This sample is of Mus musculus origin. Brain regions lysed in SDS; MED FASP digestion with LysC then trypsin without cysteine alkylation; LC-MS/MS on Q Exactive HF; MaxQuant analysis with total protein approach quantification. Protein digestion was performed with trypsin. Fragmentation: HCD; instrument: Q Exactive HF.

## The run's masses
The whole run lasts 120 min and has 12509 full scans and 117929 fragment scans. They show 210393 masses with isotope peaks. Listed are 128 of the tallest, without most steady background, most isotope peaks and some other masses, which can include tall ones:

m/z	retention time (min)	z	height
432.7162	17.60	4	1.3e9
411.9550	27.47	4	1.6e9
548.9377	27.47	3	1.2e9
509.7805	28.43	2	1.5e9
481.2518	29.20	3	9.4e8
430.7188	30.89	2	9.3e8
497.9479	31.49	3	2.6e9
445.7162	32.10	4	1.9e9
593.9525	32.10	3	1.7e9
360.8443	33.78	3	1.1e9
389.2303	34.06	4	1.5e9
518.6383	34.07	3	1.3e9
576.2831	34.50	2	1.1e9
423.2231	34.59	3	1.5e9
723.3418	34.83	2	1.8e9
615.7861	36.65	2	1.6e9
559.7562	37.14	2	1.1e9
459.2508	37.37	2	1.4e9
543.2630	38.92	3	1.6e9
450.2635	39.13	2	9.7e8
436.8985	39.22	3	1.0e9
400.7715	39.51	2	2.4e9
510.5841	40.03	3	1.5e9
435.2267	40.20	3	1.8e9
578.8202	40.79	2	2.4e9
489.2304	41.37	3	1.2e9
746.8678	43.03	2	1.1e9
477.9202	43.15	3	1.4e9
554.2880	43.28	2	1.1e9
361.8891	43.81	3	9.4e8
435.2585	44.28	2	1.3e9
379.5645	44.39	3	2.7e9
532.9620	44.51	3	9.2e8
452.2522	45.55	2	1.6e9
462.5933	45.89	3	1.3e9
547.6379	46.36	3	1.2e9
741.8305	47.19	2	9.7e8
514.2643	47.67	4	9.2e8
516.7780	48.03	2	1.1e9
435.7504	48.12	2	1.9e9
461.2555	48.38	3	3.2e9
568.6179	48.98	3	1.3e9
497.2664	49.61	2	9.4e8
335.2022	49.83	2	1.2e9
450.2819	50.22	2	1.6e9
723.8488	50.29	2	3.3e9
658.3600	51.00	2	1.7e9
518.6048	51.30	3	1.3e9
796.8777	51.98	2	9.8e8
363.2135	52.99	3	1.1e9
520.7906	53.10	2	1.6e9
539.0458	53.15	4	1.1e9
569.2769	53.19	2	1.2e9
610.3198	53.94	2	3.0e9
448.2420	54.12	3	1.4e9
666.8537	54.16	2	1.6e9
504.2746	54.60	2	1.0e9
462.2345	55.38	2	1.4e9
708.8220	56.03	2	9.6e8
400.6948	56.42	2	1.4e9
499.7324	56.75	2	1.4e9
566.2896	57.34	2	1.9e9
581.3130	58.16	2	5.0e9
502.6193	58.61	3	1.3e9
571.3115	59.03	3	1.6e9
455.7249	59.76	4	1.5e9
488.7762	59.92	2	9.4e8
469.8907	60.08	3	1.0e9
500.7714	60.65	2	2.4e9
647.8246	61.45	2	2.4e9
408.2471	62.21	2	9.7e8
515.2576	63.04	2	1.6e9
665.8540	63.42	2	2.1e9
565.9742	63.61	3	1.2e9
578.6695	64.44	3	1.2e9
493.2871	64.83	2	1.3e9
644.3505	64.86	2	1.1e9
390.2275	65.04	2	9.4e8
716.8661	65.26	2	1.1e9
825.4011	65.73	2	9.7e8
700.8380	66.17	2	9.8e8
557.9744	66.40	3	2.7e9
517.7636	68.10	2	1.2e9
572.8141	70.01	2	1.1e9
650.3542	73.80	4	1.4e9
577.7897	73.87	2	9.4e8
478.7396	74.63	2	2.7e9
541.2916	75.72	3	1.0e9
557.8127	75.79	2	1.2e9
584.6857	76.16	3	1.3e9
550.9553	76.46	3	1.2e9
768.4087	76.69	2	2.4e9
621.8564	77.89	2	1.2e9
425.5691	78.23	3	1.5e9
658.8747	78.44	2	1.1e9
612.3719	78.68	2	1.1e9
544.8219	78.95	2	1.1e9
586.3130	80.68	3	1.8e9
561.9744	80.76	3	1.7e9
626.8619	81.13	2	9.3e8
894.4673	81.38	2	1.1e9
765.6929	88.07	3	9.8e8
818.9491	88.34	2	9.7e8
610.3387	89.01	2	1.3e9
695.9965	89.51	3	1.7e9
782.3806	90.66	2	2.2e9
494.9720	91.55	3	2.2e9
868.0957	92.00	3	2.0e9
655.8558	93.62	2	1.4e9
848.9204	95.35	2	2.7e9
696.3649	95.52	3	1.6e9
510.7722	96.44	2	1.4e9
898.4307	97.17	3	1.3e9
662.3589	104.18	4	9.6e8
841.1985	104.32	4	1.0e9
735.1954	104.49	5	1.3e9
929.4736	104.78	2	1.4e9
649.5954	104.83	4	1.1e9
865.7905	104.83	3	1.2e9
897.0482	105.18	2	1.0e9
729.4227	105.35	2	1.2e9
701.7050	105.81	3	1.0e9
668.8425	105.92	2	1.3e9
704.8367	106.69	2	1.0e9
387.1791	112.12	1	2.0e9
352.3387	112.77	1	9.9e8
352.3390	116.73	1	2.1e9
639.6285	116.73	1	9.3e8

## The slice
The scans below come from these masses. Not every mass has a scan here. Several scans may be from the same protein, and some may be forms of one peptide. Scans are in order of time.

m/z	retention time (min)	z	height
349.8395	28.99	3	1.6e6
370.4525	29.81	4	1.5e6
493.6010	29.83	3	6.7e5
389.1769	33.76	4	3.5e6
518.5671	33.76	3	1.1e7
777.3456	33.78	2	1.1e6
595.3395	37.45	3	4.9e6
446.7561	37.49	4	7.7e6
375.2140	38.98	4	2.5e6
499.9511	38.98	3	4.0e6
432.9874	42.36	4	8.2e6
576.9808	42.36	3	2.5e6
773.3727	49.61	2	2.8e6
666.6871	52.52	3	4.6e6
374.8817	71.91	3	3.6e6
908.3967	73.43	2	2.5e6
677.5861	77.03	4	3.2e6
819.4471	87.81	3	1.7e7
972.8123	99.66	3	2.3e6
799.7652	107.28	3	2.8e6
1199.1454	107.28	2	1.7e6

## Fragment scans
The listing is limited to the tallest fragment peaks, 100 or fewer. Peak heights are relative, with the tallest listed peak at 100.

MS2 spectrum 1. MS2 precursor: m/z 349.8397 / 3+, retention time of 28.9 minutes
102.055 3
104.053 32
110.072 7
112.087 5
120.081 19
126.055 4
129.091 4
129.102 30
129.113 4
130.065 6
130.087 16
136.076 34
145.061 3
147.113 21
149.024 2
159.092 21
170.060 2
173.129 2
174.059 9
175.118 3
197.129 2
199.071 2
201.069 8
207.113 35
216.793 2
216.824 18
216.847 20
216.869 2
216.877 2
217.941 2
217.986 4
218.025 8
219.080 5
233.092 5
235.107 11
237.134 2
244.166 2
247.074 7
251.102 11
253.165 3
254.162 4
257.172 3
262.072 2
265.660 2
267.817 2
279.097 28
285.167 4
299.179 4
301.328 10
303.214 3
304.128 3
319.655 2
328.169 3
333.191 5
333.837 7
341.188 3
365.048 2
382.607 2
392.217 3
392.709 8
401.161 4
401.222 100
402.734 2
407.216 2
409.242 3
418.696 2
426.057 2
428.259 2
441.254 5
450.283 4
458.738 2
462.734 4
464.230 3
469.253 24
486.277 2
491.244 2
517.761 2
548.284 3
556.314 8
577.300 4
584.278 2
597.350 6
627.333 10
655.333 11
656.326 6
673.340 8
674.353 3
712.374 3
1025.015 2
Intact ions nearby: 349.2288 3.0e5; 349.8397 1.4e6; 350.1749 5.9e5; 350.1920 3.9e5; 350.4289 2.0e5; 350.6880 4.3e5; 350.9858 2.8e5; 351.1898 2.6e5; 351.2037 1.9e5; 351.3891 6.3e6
Best candidate: MDPRSQWK [very strong]
From: Elongator complex protein 1 (Elp1, Q7TT37)
Marked peaks: 104.053: M immonium, 112.087: R-NH3 immonium, 129.102: y1-H2O, 129.113: R immonium, 130.087: y1-NH3, 147.113: y1, 159.092: W immonium, 219.080: a2, 247.074: b2, 267.817: y6+++, 333.191: y2, 392.217: y6-H2O++, 392.709: y6-NH3++, 401.222: y6++, 458.738: y7++, 469.253: int. PRSQ, 548.284: y4, 655.333: int. PRSQW

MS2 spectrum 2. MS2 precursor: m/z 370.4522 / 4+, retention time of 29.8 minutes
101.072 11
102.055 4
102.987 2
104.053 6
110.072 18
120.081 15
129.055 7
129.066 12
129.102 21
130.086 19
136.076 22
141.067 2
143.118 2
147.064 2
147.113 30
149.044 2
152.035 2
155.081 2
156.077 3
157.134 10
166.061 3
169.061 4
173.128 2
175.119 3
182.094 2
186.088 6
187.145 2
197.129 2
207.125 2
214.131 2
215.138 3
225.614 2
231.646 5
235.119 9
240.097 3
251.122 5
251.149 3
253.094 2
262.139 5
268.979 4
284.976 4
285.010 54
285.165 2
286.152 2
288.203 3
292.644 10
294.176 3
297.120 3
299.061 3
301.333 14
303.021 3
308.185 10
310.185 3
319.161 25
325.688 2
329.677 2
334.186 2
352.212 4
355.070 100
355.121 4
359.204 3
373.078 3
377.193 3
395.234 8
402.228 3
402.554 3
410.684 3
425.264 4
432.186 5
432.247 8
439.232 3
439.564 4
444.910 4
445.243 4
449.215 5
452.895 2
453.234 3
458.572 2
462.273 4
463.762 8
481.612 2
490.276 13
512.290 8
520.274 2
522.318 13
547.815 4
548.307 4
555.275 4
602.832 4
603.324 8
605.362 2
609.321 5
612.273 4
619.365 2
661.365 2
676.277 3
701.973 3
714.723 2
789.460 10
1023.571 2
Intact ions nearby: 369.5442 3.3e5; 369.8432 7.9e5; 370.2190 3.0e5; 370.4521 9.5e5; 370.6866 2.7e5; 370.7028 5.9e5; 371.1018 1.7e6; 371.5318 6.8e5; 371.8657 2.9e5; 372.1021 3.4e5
Best candidate: AGQQAPHPREIFK [very strong]
From: Drebrin-like protein (Dbnl, Q62418)
Marked peaks: 101.072: a2, 102.055: E immonium, 110.072: H immonium, 120.081: F immonium, 129.066: b2, 129.102: y1-H2O, 130.086: y1-NH3, 147.113: y1, 240.097: b3-NH3, 294.176: y2, 395.234: y6++, 463.762: y7++, 512.290: y8++, 547.815: y9++, 602.832: y10-H2O++, 603.324: y10-NH3++, 789.460: y6, 1023.571: y8

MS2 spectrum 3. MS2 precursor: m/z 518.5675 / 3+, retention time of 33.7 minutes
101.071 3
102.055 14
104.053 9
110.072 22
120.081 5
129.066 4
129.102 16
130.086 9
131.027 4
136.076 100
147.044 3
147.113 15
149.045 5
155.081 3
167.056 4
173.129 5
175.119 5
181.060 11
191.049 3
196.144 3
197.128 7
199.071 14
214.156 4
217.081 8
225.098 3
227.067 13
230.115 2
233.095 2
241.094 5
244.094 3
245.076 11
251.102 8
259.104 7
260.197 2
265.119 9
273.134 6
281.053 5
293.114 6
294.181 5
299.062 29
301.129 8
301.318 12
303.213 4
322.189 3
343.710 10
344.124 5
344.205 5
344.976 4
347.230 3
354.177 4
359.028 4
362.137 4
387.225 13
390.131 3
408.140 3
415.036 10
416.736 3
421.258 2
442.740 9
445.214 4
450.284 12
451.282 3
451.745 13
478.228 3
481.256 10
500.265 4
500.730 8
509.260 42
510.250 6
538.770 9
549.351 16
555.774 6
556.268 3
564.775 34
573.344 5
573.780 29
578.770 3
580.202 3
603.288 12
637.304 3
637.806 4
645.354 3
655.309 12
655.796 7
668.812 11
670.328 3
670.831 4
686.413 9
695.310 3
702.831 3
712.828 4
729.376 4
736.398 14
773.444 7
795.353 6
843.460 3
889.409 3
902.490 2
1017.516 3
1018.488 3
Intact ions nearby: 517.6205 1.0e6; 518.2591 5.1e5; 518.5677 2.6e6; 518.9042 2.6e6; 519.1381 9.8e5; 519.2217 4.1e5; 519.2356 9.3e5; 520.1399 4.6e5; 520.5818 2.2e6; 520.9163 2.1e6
Best candidate: EDYEDESHVFRK [very strong]
From: Intracellular hyaluronan-binding protein 4 (Habp4, Q9JKS5)
Marked peaks: 102.055: a1, 110.072: H immonium, 120.081: F immonium, 129.102: y1-H2O, 130.086: y1-NH3, 136.076: Y immonium, 147.113: y1, 217.081: a2, 225.098: int. SH, 227.067: b2-H2O, 245.076: b2, 265.119: int. YE-CO, 293.114: int. YE, 303.213: y2, 343.710: y5++, 387.225: y6++, 390.131: b3-H2O, 408.140: b3, 442.740: y7-H2O++, 450.284: y3, 451.745: y7++, 509.260: y8++, 549.351: y4, 564.775: y9-H2O++, 573.780: y9++, 655.309: y10++, 686.413: y5, 712.828: y11++, 773.444: y6, 902.490: y7, 1017.516: y8

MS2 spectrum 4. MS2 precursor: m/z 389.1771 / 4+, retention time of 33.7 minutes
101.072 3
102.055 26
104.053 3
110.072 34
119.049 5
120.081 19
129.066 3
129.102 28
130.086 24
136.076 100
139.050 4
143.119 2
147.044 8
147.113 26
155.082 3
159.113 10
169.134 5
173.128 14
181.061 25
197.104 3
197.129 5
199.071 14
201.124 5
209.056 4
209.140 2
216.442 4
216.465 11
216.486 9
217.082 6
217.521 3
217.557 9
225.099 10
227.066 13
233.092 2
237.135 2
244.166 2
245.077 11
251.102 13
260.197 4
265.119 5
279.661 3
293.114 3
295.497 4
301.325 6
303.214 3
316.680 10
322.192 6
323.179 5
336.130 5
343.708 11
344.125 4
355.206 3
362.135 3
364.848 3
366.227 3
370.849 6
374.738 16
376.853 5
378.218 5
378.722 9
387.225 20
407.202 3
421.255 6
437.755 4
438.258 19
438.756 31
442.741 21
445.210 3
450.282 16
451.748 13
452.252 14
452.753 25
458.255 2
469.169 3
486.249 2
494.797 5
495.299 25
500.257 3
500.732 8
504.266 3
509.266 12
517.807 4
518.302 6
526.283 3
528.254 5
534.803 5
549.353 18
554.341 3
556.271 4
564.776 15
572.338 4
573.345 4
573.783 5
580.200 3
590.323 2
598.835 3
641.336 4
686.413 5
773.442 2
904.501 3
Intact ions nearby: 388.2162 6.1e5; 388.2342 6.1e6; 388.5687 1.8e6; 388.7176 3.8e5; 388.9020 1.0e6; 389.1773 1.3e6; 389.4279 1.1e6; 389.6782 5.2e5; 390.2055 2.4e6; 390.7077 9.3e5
Same neutral mass as scan 3, in a different charge state and at about the same time. Shared peaks include scan 3's y4, y5, y5++, y6, y6++, y7++, y8++ and y9++.
Best candidate: EDYEDESHVFRK [very strong]
From: Intracellular hyaluronan-binding protein 4 (Habp4, Q9JKS5)
Marked peaks: 102.055: a1, 110.072: H immonium, 120.081: F immonium, 129.102: y1-H2O, 130.086: y1-NH3, 136.076: Y immonium, 147.113: y1, 197.104: int. SH-CO, 209.140: int. HV-CO, 217.082: a2, 225.099: int. SH, 227.066: b2-H2O, 237.135: int. HV, 245.077: b2, 265.119: int. YE-CO, 293.114: int. YE, 303.214: y2, 343.708: y5++, 378.218: y6-H2O++, 387.225: y6++, 442.741: y7-H2O++, 450.282: y3, 451.748: y7++, 452.252: y7++ isotope, 469.169: int. DESH, 500.257: y8-H2O++, 509.266: y8++, 549.353: y4, 564.776: y9-H2O++, 573.783: y9++, 686.413: y5, 773.442: y6

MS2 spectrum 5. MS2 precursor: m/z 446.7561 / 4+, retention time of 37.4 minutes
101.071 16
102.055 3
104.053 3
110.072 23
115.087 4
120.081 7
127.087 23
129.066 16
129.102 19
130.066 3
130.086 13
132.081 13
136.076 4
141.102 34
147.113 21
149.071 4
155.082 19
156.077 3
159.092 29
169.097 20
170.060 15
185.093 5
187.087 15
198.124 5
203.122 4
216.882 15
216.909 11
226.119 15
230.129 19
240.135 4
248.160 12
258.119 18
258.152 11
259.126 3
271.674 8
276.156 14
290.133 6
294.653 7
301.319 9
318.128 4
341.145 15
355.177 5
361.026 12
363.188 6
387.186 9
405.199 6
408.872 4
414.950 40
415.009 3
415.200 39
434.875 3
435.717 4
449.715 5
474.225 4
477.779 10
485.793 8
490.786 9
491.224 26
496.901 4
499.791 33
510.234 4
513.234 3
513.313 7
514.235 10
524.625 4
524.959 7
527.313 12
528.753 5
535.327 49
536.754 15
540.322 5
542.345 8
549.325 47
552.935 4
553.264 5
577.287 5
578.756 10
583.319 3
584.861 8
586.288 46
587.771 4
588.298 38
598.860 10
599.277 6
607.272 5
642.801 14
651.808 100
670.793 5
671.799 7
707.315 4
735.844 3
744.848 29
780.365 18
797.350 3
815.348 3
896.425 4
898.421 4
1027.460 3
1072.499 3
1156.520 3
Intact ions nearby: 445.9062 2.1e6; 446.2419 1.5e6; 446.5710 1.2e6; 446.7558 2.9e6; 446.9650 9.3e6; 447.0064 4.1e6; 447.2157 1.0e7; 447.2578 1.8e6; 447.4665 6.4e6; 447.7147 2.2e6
Best candidate: VERGSRIVTVVPQDTK [strong]
From: Elongator complex protein 1 (Elp1, Q7TT37)
Marked peaks: 101.071: Q immonium, 102.055: E immonium, 129.102: y1-H2O, 130.086: y1-NH3, 147.113: y1, 248.160: y2, 294.653: y5++, 363.188: y3, 474.225: y4-NH3, 490.786: b9-H2O++, 499.791: b9++, 540.322: b10-H2O++, 549.325: b10++, 588.298: y5, 598.860: b11++

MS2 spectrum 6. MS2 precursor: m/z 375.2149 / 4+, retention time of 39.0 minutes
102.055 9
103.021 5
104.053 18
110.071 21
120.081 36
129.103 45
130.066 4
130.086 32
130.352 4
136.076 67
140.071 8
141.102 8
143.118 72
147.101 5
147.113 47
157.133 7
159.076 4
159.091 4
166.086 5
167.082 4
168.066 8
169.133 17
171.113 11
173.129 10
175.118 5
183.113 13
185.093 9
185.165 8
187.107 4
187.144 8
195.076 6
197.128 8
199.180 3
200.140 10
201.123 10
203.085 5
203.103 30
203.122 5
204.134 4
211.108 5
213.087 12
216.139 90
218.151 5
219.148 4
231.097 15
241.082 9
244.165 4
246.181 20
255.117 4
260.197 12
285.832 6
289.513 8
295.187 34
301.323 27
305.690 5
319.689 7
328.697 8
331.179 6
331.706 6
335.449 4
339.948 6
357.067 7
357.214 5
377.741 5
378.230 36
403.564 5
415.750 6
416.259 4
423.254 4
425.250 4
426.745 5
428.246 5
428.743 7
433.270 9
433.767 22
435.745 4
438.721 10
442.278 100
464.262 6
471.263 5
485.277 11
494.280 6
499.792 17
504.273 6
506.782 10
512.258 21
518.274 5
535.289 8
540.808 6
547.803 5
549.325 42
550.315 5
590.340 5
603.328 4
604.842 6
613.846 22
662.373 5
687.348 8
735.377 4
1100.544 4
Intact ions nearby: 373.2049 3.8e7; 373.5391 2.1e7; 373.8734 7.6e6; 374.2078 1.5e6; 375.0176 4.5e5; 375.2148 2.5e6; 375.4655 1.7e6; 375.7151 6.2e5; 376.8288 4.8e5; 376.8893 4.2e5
Best candidate: GLTEVDPVRREVK [strong]
From: Elongator complex protein 1 (Elp1, Q7TT37)
Marked peaks: 102.055: E immonium, 129.103: y1-H2O, 130.086: y1-NH3, 143.118: a2, 147.113: y1, 171.113: b2, 244.165: a3, 246.181: y2, 295.187: y7+++, 357.214: y3-H2O, 433.270: y7-H2O++, 433.767: y7-NH3++, 442.278: y7++, 499.792: y8++, 540.808: y9-NH3++, 549.325: y9++, 604.842: y10-H2O++, 613.846: y10++

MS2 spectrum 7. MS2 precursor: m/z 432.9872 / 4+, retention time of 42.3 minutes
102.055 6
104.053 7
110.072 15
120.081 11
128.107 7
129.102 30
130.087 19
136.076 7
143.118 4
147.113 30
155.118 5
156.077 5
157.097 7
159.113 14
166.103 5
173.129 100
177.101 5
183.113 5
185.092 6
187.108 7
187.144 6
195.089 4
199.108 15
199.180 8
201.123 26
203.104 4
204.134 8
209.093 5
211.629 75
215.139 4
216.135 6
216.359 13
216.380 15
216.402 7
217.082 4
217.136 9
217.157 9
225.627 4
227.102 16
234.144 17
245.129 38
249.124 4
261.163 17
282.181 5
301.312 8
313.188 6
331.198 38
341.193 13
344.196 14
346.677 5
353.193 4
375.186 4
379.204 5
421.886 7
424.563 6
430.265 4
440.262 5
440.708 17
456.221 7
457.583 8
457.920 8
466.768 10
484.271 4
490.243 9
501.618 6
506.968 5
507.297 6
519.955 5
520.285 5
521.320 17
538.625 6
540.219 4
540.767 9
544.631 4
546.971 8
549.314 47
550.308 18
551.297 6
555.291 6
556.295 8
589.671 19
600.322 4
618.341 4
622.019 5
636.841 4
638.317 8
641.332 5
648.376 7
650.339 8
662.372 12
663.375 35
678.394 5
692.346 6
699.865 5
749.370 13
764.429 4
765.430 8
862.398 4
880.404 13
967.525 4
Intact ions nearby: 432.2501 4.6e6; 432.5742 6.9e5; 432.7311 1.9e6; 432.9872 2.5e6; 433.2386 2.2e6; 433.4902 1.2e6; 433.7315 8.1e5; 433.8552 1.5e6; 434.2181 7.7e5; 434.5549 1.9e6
Best candidate: PEFNIRKPESTVPSK [very strong]
From: Intracellular hyaluronan-binding protein 4 (Habp4, Q9JKS5)
Marked peaks: 102.055: E immonium, 120.081: F immonium, 129.102: y1-H2O, 130.087: y1-NH3, 147.113: y1, 157.097: y3-H2O++, 166.103: y3++, 199.108: a2, 209.093: b2-H2O, 216.135: y2-H2O, 227.102: b2, 234.144: y2, 313.188: y3-H2O, 331.198: y3, 379.204: b6++, 430.265: y4, 501.618: y13+++, 544.631: y14+++, 556.295: b9++, 618.341: y6, 641.332: b11-H2O++, 650.339: b11++, 678.394: y12++, 699.865: b12++

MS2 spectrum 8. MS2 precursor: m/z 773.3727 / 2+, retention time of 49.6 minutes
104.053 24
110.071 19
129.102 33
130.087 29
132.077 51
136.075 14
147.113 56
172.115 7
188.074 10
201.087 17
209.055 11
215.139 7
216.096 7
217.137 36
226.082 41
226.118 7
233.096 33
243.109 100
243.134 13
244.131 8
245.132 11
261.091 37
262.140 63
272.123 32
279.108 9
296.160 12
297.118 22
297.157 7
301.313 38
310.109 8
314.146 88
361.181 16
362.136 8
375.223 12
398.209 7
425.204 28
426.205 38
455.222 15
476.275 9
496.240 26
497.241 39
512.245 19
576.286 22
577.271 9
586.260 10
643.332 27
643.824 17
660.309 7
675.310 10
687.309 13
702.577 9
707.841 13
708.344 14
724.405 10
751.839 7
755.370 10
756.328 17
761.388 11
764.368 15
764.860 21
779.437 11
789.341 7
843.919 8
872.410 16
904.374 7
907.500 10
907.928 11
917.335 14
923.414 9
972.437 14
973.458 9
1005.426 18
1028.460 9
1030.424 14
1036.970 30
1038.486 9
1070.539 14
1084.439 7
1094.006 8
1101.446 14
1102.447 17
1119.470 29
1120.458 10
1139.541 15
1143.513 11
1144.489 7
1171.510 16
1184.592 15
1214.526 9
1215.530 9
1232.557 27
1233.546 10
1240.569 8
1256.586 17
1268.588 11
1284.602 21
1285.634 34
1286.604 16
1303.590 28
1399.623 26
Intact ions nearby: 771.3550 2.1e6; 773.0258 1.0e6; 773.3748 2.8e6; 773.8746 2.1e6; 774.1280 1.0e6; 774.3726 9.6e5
Best candidate: METNYQRFTIDK [very strong]
From: Elongator complex protein 1 (Elp1, Q7TT37)
Marked peaks: 104.053: M immonium, 129.102: y1-H2O, 130.087: y1-NH3, 136.075: Y immonium, 147.113: y1, 233.096: a2, 244.131: y2-H2O, 261.091: b2, 262.140: y2, 362.136: b3, 375.223: y3, 476.275: y4, 586.260: b9++, 643.332: y10++, 707.841: y11++, 708.344: y11++ isotope, 764.368: p-H2O++, 764.860: p-NH3++, 779.437: y6, 907.500: y7, 923.414: b7, 1171.510: b9, 1184.592: y9, 1284.602: b10, 1285.634: y10, 1399.623: b11

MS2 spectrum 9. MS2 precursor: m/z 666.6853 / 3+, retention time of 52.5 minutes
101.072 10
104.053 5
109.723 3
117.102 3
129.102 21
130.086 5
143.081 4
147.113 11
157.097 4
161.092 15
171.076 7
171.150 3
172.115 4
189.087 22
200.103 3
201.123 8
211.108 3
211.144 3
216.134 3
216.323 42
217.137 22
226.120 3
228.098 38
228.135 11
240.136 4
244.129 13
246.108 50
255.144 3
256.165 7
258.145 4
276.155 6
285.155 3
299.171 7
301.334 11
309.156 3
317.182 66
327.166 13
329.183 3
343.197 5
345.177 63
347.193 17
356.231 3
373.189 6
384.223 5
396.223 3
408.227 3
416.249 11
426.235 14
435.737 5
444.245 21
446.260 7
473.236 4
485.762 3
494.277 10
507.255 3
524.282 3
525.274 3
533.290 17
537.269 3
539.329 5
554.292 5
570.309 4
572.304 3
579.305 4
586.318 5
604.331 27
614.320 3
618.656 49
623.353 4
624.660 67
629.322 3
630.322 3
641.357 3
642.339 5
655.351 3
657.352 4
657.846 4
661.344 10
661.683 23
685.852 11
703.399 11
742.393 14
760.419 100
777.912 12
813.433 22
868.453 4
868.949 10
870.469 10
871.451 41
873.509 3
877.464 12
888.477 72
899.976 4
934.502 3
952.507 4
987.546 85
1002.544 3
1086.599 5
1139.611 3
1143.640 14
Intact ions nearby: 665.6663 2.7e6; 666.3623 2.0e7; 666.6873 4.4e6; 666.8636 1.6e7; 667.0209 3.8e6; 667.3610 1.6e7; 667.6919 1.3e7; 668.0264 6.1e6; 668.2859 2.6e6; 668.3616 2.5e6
Best candidate: MLQAALSGSHEASGEILRK [strong]
From: Elongator complex protein 1 (Elp1, Q7TT37)
Marked peaks: 101.072: Q immonium, 104.053: M immonium, 129.102: y1-H2O, 130.086: y1-NH3, 147.113: y1, 217.137: a2, 373.189: b3, 570.309: y10++, 642.339: y12++, 685.852: y13++, 742.393: y14++, 777.912: y15++, 813.433: y16++, 868.453: y17-H2O++, 868.949: y17-NH3++, 873.509: y8, 877.464: y17++, 1002.544: y9, 1139.611: y10
Another precursor seems to contribute: TSGVVQGVASVAEK (2+), giving 189.087: b2, 246.108: b3, 276.155: y2, 345.177: b4, 347.193: y3, 444.245: b5, 446.260: y4, 533.290: y5, 572.304: b6, 604.331: y6, 629.322: b7, 703.399: y7, 760.419: y8, 888.477: y9, 987.546: y10, 1143.640: y12

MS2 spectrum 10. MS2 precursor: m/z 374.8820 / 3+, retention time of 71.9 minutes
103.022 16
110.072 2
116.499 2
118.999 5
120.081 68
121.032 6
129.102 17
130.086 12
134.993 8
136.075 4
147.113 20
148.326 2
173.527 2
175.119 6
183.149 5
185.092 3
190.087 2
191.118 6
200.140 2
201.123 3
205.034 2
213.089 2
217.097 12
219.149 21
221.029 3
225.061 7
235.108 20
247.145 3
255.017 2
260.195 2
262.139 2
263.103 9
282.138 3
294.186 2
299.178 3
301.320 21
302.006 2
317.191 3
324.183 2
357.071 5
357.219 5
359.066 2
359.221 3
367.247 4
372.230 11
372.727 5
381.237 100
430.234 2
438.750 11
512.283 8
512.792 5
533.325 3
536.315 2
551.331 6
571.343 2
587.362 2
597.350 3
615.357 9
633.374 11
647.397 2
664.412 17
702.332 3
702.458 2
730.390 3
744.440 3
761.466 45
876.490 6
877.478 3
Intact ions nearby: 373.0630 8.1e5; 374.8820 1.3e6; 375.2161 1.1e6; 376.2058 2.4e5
Best candidate: VFDPLRFTK [very strong]
From: Cytochrome P450 4X1 (Cyp4x1, Q6A152)
Marked peaks: 120.081: F immonium, 129.102: y1-H2O, 130.086: y1-NH3, 147.113: y1, 185.092: int. DP-CO, 213.089: int. DP, 219.149: a2, 235.108: int. FD-CO, 247.145: b2, 263.103: int. FD, 367.247: int. PLR, 372.230: y6-H2O++, 372.727: y6-NH3++, 381.237: y6++, 430.234: y7-NH3++, 438.750: y7++, 512.283: y8++, 533.325: y4-H2O, 551.331: y4, 615.357: int. PLRFT, 664.412: y5, 744.440: y6-NH3, 761.466: y6, 876.490: y7

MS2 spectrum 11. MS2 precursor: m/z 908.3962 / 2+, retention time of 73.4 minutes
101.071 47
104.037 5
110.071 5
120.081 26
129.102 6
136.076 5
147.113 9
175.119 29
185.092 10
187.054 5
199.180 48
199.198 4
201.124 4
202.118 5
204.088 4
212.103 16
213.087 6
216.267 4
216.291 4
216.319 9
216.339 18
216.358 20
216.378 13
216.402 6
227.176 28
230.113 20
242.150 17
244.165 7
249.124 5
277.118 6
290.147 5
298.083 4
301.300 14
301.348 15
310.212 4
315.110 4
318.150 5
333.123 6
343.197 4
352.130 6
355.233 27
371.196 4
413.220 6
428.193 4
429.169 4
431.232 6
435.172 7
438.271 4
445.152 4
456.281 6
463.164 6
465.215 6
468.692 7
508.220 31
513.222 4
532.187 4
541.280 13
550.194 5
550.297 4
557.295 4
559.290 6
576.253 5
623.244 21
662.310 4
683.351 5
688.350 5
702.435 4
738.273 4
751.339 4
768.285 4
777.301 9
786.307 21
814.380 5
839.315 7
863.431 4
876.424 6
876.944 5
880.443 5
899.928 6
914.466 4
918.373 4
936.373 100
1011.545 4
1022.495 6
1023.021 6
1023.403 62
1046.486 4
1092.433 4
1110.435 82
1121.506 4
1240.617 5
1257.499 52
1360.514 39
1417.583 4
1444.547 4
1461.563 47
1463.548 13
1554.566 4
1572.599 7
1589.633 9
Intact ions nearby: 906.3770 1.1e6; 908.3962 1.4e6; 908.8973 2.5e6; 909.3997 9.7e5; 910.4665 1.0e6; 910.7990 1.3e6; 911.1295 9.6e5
Best candidate: LLQTCFSSPTDDSMDR [very strong]
From: Hsp70-binding protein 1 (Hspbp1, Q99P31)
Marked peaks: 101.071: Q immonium, 120.081: F immonium, 175.119: y1, 185.092: int. SP, 199.180: a2, 202.118: int. QT-CO, 212.103: int. QT-H2O, 227.176: b2, 230.113: int. QT, 242.150: int. LQ, 290.147: y2, 315.110: int. QTC-H2O, 333.123: int. QTC, 343.197: int. LQT, 352.130: int. TCF, 355.233: b3, 438.271: b4-H2O, 456.281: b4, 468.692: y8++, 508.220: y4, 541.280: b5-H2O, 559.290: b5, 623.244: y5, 688.350: b6-H2O, 738.273: y6, 786.307: y14-H2O++, 839.315: y7, 918.373: y8-H2O, 936.373: y8, 1023.403: y9, 1092.433: y10-H2O, 1110.435: y10, 1257.499: y11, 1360.514: y12, 1444.547: y13-NH3, 1461.563: y13, 1572.599: y14-NH3, 1589.633: y14

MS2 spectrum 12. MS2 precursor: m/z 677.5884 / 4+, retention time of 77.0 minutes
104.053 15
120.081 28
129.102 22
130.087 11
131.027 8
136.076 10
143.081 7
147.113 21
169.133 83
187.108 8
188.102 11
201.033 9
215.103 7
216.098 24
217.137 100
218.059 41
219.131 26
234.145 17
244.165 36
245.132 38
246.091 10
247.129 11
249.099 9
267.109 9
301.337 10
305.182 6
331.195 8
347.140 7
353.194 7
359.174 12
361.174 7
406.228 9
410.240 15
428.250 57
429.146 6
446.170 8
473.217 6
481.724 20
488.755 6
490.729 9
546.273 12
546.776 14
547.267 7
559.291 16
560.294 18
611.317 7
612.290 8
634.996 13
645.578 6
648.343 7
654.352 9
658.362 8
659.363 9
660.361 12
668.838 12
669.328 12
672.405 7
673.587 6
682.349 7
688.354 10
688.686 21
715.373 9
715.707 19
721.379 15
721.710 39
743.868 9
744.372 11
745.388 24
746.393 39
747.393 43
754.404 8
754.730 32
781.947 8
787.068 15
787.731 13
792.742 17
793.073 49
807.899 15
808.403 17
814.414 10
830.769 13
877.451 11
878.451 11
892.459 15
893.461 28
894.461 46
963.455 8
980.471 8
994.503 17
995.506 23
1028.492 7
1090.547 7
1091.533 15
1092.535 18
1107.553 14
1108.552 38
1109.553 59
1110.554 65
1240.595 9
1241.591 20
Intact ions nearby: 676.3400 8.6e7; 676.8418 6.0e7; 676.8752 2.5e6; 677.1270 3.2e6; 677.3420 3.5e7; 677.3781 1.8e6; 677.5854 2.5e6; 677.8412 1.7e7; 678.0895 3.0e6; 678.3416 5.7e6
Best candidate: EHSRQINDIQLSRDMTMFVTASK [strong]
From: Eukaryotic translation initiation factor 3 subunit I (Eif3i, Q9QZD9)
Marked peaks: 104.053: M immonium, 120.081: F immonium, 129.102: y1-H2O, 130.087: y1-NH3, 147.113: y1, 234.145: y2, 249.099: b2-H2O, 267.109: b2, 305.182: y3, 406.228: y4, 481.724: b8-H2O++, 490.729: b8++, 547.267: b9++, 743.868: y13++, 744.372: y13++ isotope, 807.899: y14++, 808.403: y14++ isotope, 814.414: y21+++, 980.471: b8, 1028.492: b17++, 1090.547: y19-H2O++

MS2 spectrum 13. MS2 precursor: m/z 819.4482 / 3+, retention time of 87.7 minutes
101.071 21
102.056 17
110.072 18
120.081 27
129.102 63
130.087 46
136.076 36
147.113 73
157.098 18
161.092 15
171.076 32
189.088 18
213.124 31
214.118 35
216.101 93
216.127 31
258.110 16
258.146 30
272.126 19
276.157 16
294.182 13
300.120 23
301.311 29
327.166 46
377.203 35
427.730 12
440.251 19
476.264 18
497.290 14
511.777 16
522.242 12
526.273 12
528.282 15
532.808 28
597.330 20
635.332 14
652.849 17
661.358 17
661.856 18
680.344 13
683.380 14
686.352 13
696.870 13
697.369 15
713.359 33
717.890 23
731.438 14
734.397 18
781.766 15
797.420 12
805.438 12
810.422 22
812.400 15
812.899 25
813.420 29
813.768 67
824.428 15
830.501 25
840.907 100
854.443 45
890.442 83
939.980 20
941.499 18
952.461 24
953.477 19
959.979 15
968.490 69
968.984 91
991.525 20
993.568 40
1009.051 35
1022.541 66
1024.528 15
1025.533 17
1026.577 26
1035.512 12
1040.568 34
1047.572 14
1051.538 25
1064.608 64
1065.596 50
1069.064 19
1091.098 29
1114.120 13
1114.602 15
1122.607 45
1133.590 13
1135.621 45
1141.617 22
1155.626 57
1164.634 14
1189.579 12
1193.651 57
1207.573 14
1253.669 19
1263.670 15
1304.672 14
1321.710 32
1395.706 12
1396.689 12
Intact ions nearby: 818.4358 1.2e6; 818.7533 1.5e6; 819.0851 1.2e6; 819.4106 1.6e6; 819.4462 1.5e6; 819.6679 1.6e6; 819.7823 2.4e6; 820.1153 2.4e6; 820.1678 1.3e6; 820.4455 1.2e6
Best candidate: [Acetyl]-AVNLSRNGPALQEAYVRVVTEK [very strong]
From: Drebrin-like protein (Dbnl, Q62418)
Marked peaks: 101.071: Q immonium, 102.056: E immonium, 129.102: y1-H2O, 130.087: y1-NH3, 136.076: Y immonium, 147.113: y1, 213.124: b2, 214.118: int. VN, 258.110: int. QE, 258.146: y2-H2O, 276.157: y2, 327.166: b3, 377.203: y3, 427.730: b8++, 440.251: b4, 476.264: y4, 497.290: y8++, 511.777: b10++, 532.808: y9++, 597.330: y10++, 652.849: y11-NH3++, 661.358: y11++, 661.856: y11++ isotope, 683.380: b6, 696.870: b13++, 697.369: b13++ isotope, 717.890: y12++, 731.438: y6, 781.766: y21+++, 797.420: b7, 813.768: p-NH3+++, 830.501: y7, 854.443: b8, 941.499: b17++, 993.568: y8, 1009.051: y18++, 1022.541: b10, 1040.568: b19++, 1047.572: y9-NH3, 1064.608: y9, 1065.596: y19++, 1091.098: b20++, 1122.607: y20++, 1135.621: b11, 1155.626: b21++, 1193.651: y10, 1263.670: b12, 1304.672: y11-NH3, 1321.710: y11

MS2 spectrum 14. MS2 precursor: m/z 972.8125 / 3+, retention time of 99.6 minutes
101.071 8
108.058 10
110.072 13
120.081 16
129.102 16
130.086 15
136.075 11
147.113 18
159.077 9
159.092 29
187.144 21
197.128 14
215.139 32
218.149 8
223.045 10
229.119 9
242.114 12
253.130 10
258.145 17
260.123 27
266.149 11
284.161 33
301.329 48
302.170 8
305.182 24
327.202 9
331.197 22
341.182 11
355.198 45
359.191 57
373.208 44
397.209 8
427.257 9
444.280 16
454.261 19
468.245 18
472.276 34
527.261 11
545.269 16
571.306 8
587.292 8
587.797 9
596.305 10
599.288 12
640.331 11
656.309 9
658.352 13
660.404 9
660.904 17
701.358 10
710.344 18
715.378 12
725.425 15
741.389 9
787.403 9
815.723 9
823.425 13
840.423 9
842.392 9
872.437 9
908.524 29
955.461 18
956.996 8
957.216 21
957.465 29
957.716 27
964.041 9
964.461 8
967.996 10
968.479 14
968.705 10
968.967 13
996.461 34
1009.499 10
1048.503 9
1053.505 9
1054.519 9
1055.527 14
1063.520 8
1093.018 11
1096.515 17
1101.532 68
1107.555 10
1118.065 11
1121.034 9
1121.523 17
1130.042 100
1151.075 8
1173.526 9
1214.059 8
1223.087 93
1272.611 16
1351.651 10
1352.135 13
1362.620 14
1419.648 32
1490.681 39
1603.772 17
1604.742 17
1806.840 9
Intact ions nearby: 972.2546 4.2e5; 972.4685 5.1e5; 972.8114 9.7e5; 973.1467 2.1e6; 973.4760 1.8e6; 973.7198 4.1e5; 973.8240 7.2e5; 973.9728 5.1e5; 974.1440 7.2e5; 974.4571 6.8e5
Best candidate: ITSAVWGPLGECVIAGHESGELNQYSAK [very strong]
From: Eukaryotic translation initiation factor 3 subunit I (Eif3i, Q9QZD9)
Marked peaks: 101.071: Q immonium, 110.072: H immonium, 129.102: y1-H2O, 130.086: y1-NH3, 136.075: Y immonium, 147.113: y1, 159.077: int. SA, 159.092: W immonium, 187.144: a2, 197.128: b2-H2O, 215.139: b2, 218.149: y2, 242.114: int. TSA-H2O, 258.145: int. SAV, 260.123: int. TSA, 284.161: b3-H2O, 302.170: b3, 305.182: y3, 355.198: b4-H2O, 359.191: int. TSAV, 373.208: b4, 397.209: int. PLGE, 444.280: a5, 454.261: b5-H2O, 468.245: y4, 472.276: b5, 596.305: y5, 599.288: int. PLGECV, 658.352: b6, 710.344: y6, 715.378: b7, 823.425: y7, 996.461: y19++, 1009.499: y9, 1093.018: y21-NH3++, 1096.515: y10, 1101.532: y21++, 1121.034: y22-H2O++, 1121.523: y22-NH3++, 1130.042: y22++, 1214.059: y23-H2O++, 1223.087: y23++, 1272.611: y24++, 1351.651: y26++, 1362.620: y12, 1419.648: y13, 1490.681: y14, 1603.772: y15

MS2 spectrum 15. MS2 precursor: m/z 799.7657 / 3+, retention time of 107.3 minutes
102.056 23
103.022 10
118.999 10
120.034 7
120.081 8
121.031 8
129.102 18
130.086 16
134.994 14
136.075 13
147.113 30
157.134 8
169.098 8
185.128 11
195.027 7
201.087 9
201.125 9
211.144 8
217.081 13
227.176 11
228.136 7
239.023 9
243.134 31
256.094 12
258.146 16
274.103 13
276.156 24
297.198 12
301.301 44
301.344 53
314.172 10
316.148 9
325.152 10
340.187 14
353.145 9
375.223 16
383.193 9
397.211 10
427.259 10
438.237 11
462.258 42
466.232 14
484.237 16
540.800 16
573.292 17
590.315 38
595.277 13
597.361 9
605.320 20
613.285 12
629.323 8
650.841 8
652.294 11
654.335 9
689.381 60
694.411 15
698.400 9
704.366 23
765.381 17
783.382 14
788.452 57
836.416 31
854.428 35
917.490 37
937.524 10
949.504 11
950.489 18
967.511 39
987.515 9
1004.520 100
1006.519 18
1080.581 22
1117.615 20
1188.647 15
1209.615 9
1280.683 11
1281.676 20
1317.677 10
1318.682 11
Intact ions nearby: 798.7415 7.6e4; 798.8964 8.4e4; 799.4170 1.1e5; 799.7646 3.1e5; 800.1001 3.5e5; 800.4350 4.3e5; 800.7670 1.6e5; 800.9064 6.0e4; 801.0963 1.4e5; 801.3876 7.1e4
Best candidate: EGSPLEGLALLEALSEVVQSVEK [very strong]
From: Elongator complex protein 1 (Elp1, Q7TT37)
Marked peaks: 102.056: a1, 129.102: y1-H2O, 130.086: y1-NH3, 147.113: y1, 157.134: int. LA-CO, 185.128: int. LA, 201.087: int. EA, 201.125: int. LS, 211.144: int. PL, 217.081: int. SE, 227.176: int. LL, 228.136: int. VQ, 243.134: int. LE, 256.094: b3-H2O, 258.146: y2-H2O, 274.103: b3, 276.156: y2, 314.172: int. LEA, 316.148: int. SEV, 340.187: int. PLE, 353.145: b4-H2O, 375.223: y3, 397.211: int. PLEG, 427.259: int. ALLE, 462.258: y4, 466.232: b5-H2O, 484.237: b5, 573.292: y5-NH3, 590.315: y5, 595.277: b6-H2O, 613.285: b6, 650.841: y12-NH3++, 652.294: b7-H2O, 689.381: y6, 765.381: b8-H2O, 783.382: b8, 788.452: y7, 836.416: b9-H2O, 854.428: b9, 917.490: y8, 949.504: b10-H2O, 967.511: b10, 987.515: y9-NH3, 1004.520: y9, 1080.581: b11, 1117.615: y10, 1188.647: y11, 1209.615: b12, 1280.683: b13, 1317.677: y12, 1318.682: y12 isotope

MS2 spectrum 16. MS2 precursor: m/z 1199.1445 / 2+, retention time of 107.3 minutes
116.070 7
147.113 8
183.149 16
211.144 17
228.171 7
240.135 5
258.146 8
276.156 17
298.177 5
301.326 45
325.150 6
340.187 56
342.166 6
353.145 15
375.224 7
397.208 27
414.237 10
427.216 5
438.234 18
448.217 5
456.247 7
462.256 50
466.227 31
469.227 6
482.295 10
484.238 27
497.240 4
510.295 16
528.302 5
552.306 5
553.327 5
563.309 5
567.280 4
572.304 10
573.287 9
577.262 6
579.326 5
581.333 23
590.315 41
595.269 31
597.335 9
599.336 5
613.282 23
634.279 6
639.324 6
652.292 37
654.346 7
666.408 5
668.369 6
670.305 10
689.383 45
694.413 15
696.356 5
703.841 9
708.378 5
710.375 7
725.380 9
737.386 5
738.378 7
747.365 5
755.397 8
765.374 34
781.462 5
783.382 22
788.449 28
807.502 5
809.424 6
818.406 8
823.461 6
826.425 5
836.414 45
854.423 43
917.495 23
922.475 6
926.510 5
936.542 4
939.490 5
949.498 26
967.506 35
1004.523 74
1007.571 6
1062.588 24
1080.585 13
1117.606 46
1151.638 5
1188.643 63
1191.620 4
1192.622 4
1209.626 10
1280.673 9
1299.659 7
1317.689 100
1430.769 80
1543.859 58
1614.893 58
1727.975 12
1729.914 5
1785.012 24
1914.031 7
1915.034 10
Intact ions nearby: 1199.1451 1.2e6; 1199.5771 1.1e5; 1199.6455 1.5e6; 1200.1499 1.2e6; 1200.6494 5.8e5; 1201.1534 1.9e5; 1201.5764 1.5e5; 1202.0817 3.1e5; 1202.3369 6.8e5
Same neutral mass as scan 15, at another charge and at about the same time. Recurring here: scan 15's y5, y6, y7, y8, y9, y10, y11 and y12.
Best candidate: EGSPLEGLALLEALSEVVQSVEK [very strong]
From: Elongator complex protein 1 (Elp1, Q7TT37)
Marked peaks: 147.113: y1, 183.149: int. PL-CO, 211.144: int. PL, 258.146: y2-H2O, 276.156: y2, 298.177: int. SPL, 340.187: int. PLE, 353.145: b4-H2O, 375.224: y3, 397.208: int. PLEG, 414.237: int. VVQS, 427.216: int. SPLE, 456.247: a5, 462.256: y4, 466.227: b5-H2O, 484.238: b5, 572.304: y5-H2O, 573.287: y5-NH3, 590.315: y5, 595.269: b6-H2O, 613.282: b6, 652.292: b7-H2O, 670.305: b7, 689.383: y6, 755.397: a8, 765.374: b8-H2O, 783.382: b8, 788.449: y7, 826.425: a9, 836.414: b9-H2O, 854.423: b9, 917.495: y8, 949.498: b10-H2O, 967.506: b10, 1004.523: y9, 1062.588: y20++, 1080.585: b11, 1117.606: y10, 1188.643: y11, 1191.620: b12-H2O, 1192.622: b12-H2O isotope, 1209.626: b12, 1280.673: b13, 1299.659: y12-H2O, 1317.689: y12, 1430.769: y13, 1543.859: y14, 1614.893: y15, 1727.975: y16, 1785.012: y17, 1914.031: y18, 1915.034: y18 isotope

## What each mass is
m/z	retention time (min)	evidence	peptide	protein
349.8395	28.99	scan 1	MDPRSQWK	Elp1
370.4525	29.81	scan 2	AGQQAPHPREIFK	Dbnl
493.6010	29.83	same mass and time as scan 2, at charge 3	AGQQAPHPREIFK	Dbnl
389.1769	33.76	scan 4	EDYEDESHVFRK	Habp4
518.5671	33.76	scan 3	EDYEDESHVFRK	Habp4
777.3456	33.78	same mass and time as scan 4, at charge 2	EDYEDESHVFRK	Habp4
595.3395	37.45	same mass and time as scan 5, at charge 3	VERGSRIVTVVPQDTK	Elp1
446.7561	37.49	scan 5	VERGSRIVTVVPQDTK	Elp1
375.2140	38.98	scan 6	GLTEVDPVRREVK	Elp1
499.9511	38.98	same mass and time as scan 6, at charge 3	GLTEVDPVRREVK	Elp1
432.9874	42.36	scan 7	PEFNIRKPESTVPSK	Habp4
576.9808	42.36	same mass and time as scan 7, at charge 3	PEFNIRKPESTVPSK	Habp4
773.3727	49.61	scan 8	METNYQRFTIDK	Elp1
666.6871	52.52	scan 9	MLQAALSGSHEASGEILRK	Elp1
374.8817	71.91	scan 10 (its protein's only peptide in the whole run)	VFDPLRFTK	Cyp4x1 (rests on one peptide)
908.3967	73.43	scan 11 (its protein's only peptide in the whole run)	LLQTCFSSPTDDSMDR	Hspbp1 (rests on one peptide)
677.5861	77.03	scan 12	EHSRQINDIQLSRDMTMFVTASK	Eif3i
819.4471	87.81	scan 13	[Acetyl]-AVNLSRNGPALQEAYVRVVTEK	Dbnl
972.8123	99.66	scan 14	ITSAVWGPLGECVIAGHESGELNQYSAK	Eif3i
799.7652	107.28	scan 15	EGSPLEGLALLEALSEVVQSVEK	Elp1
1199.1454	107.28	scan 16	EGSPLEGLALLEALSEVVQSVEK	Elp1

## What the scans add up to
- Scans 1, 5, 6, 8, 9, 15 and 16: 6 peptides of Elongator complex protein 1 (Elp1, Q7TT37). These scans cover residues 40-52, 673-707, 928-939, 1210-1232 and 1321-1328 of its 1333 residues.
- Scans 2 and 13: 2 peptides of Drebrin-like protein (Dbnl, Q62418). These scans cover residues 2-23 and 258-270 of its 436 residues.
- Scans 3, 4 and 7: 2 peptides of Intracellular hyaluronan-binding protein 4 (Habp4, Q9JKS5). These scans cover residues 305-319 and 335-346 of its 411 residues.
- Scans 12 and 14: 2 peptides of Eukaryotic translation initiation factor 3 subunit I (Eif3i, Q9QZD9). These scans cover residues 149-176 and 186-208 of its 325 residues.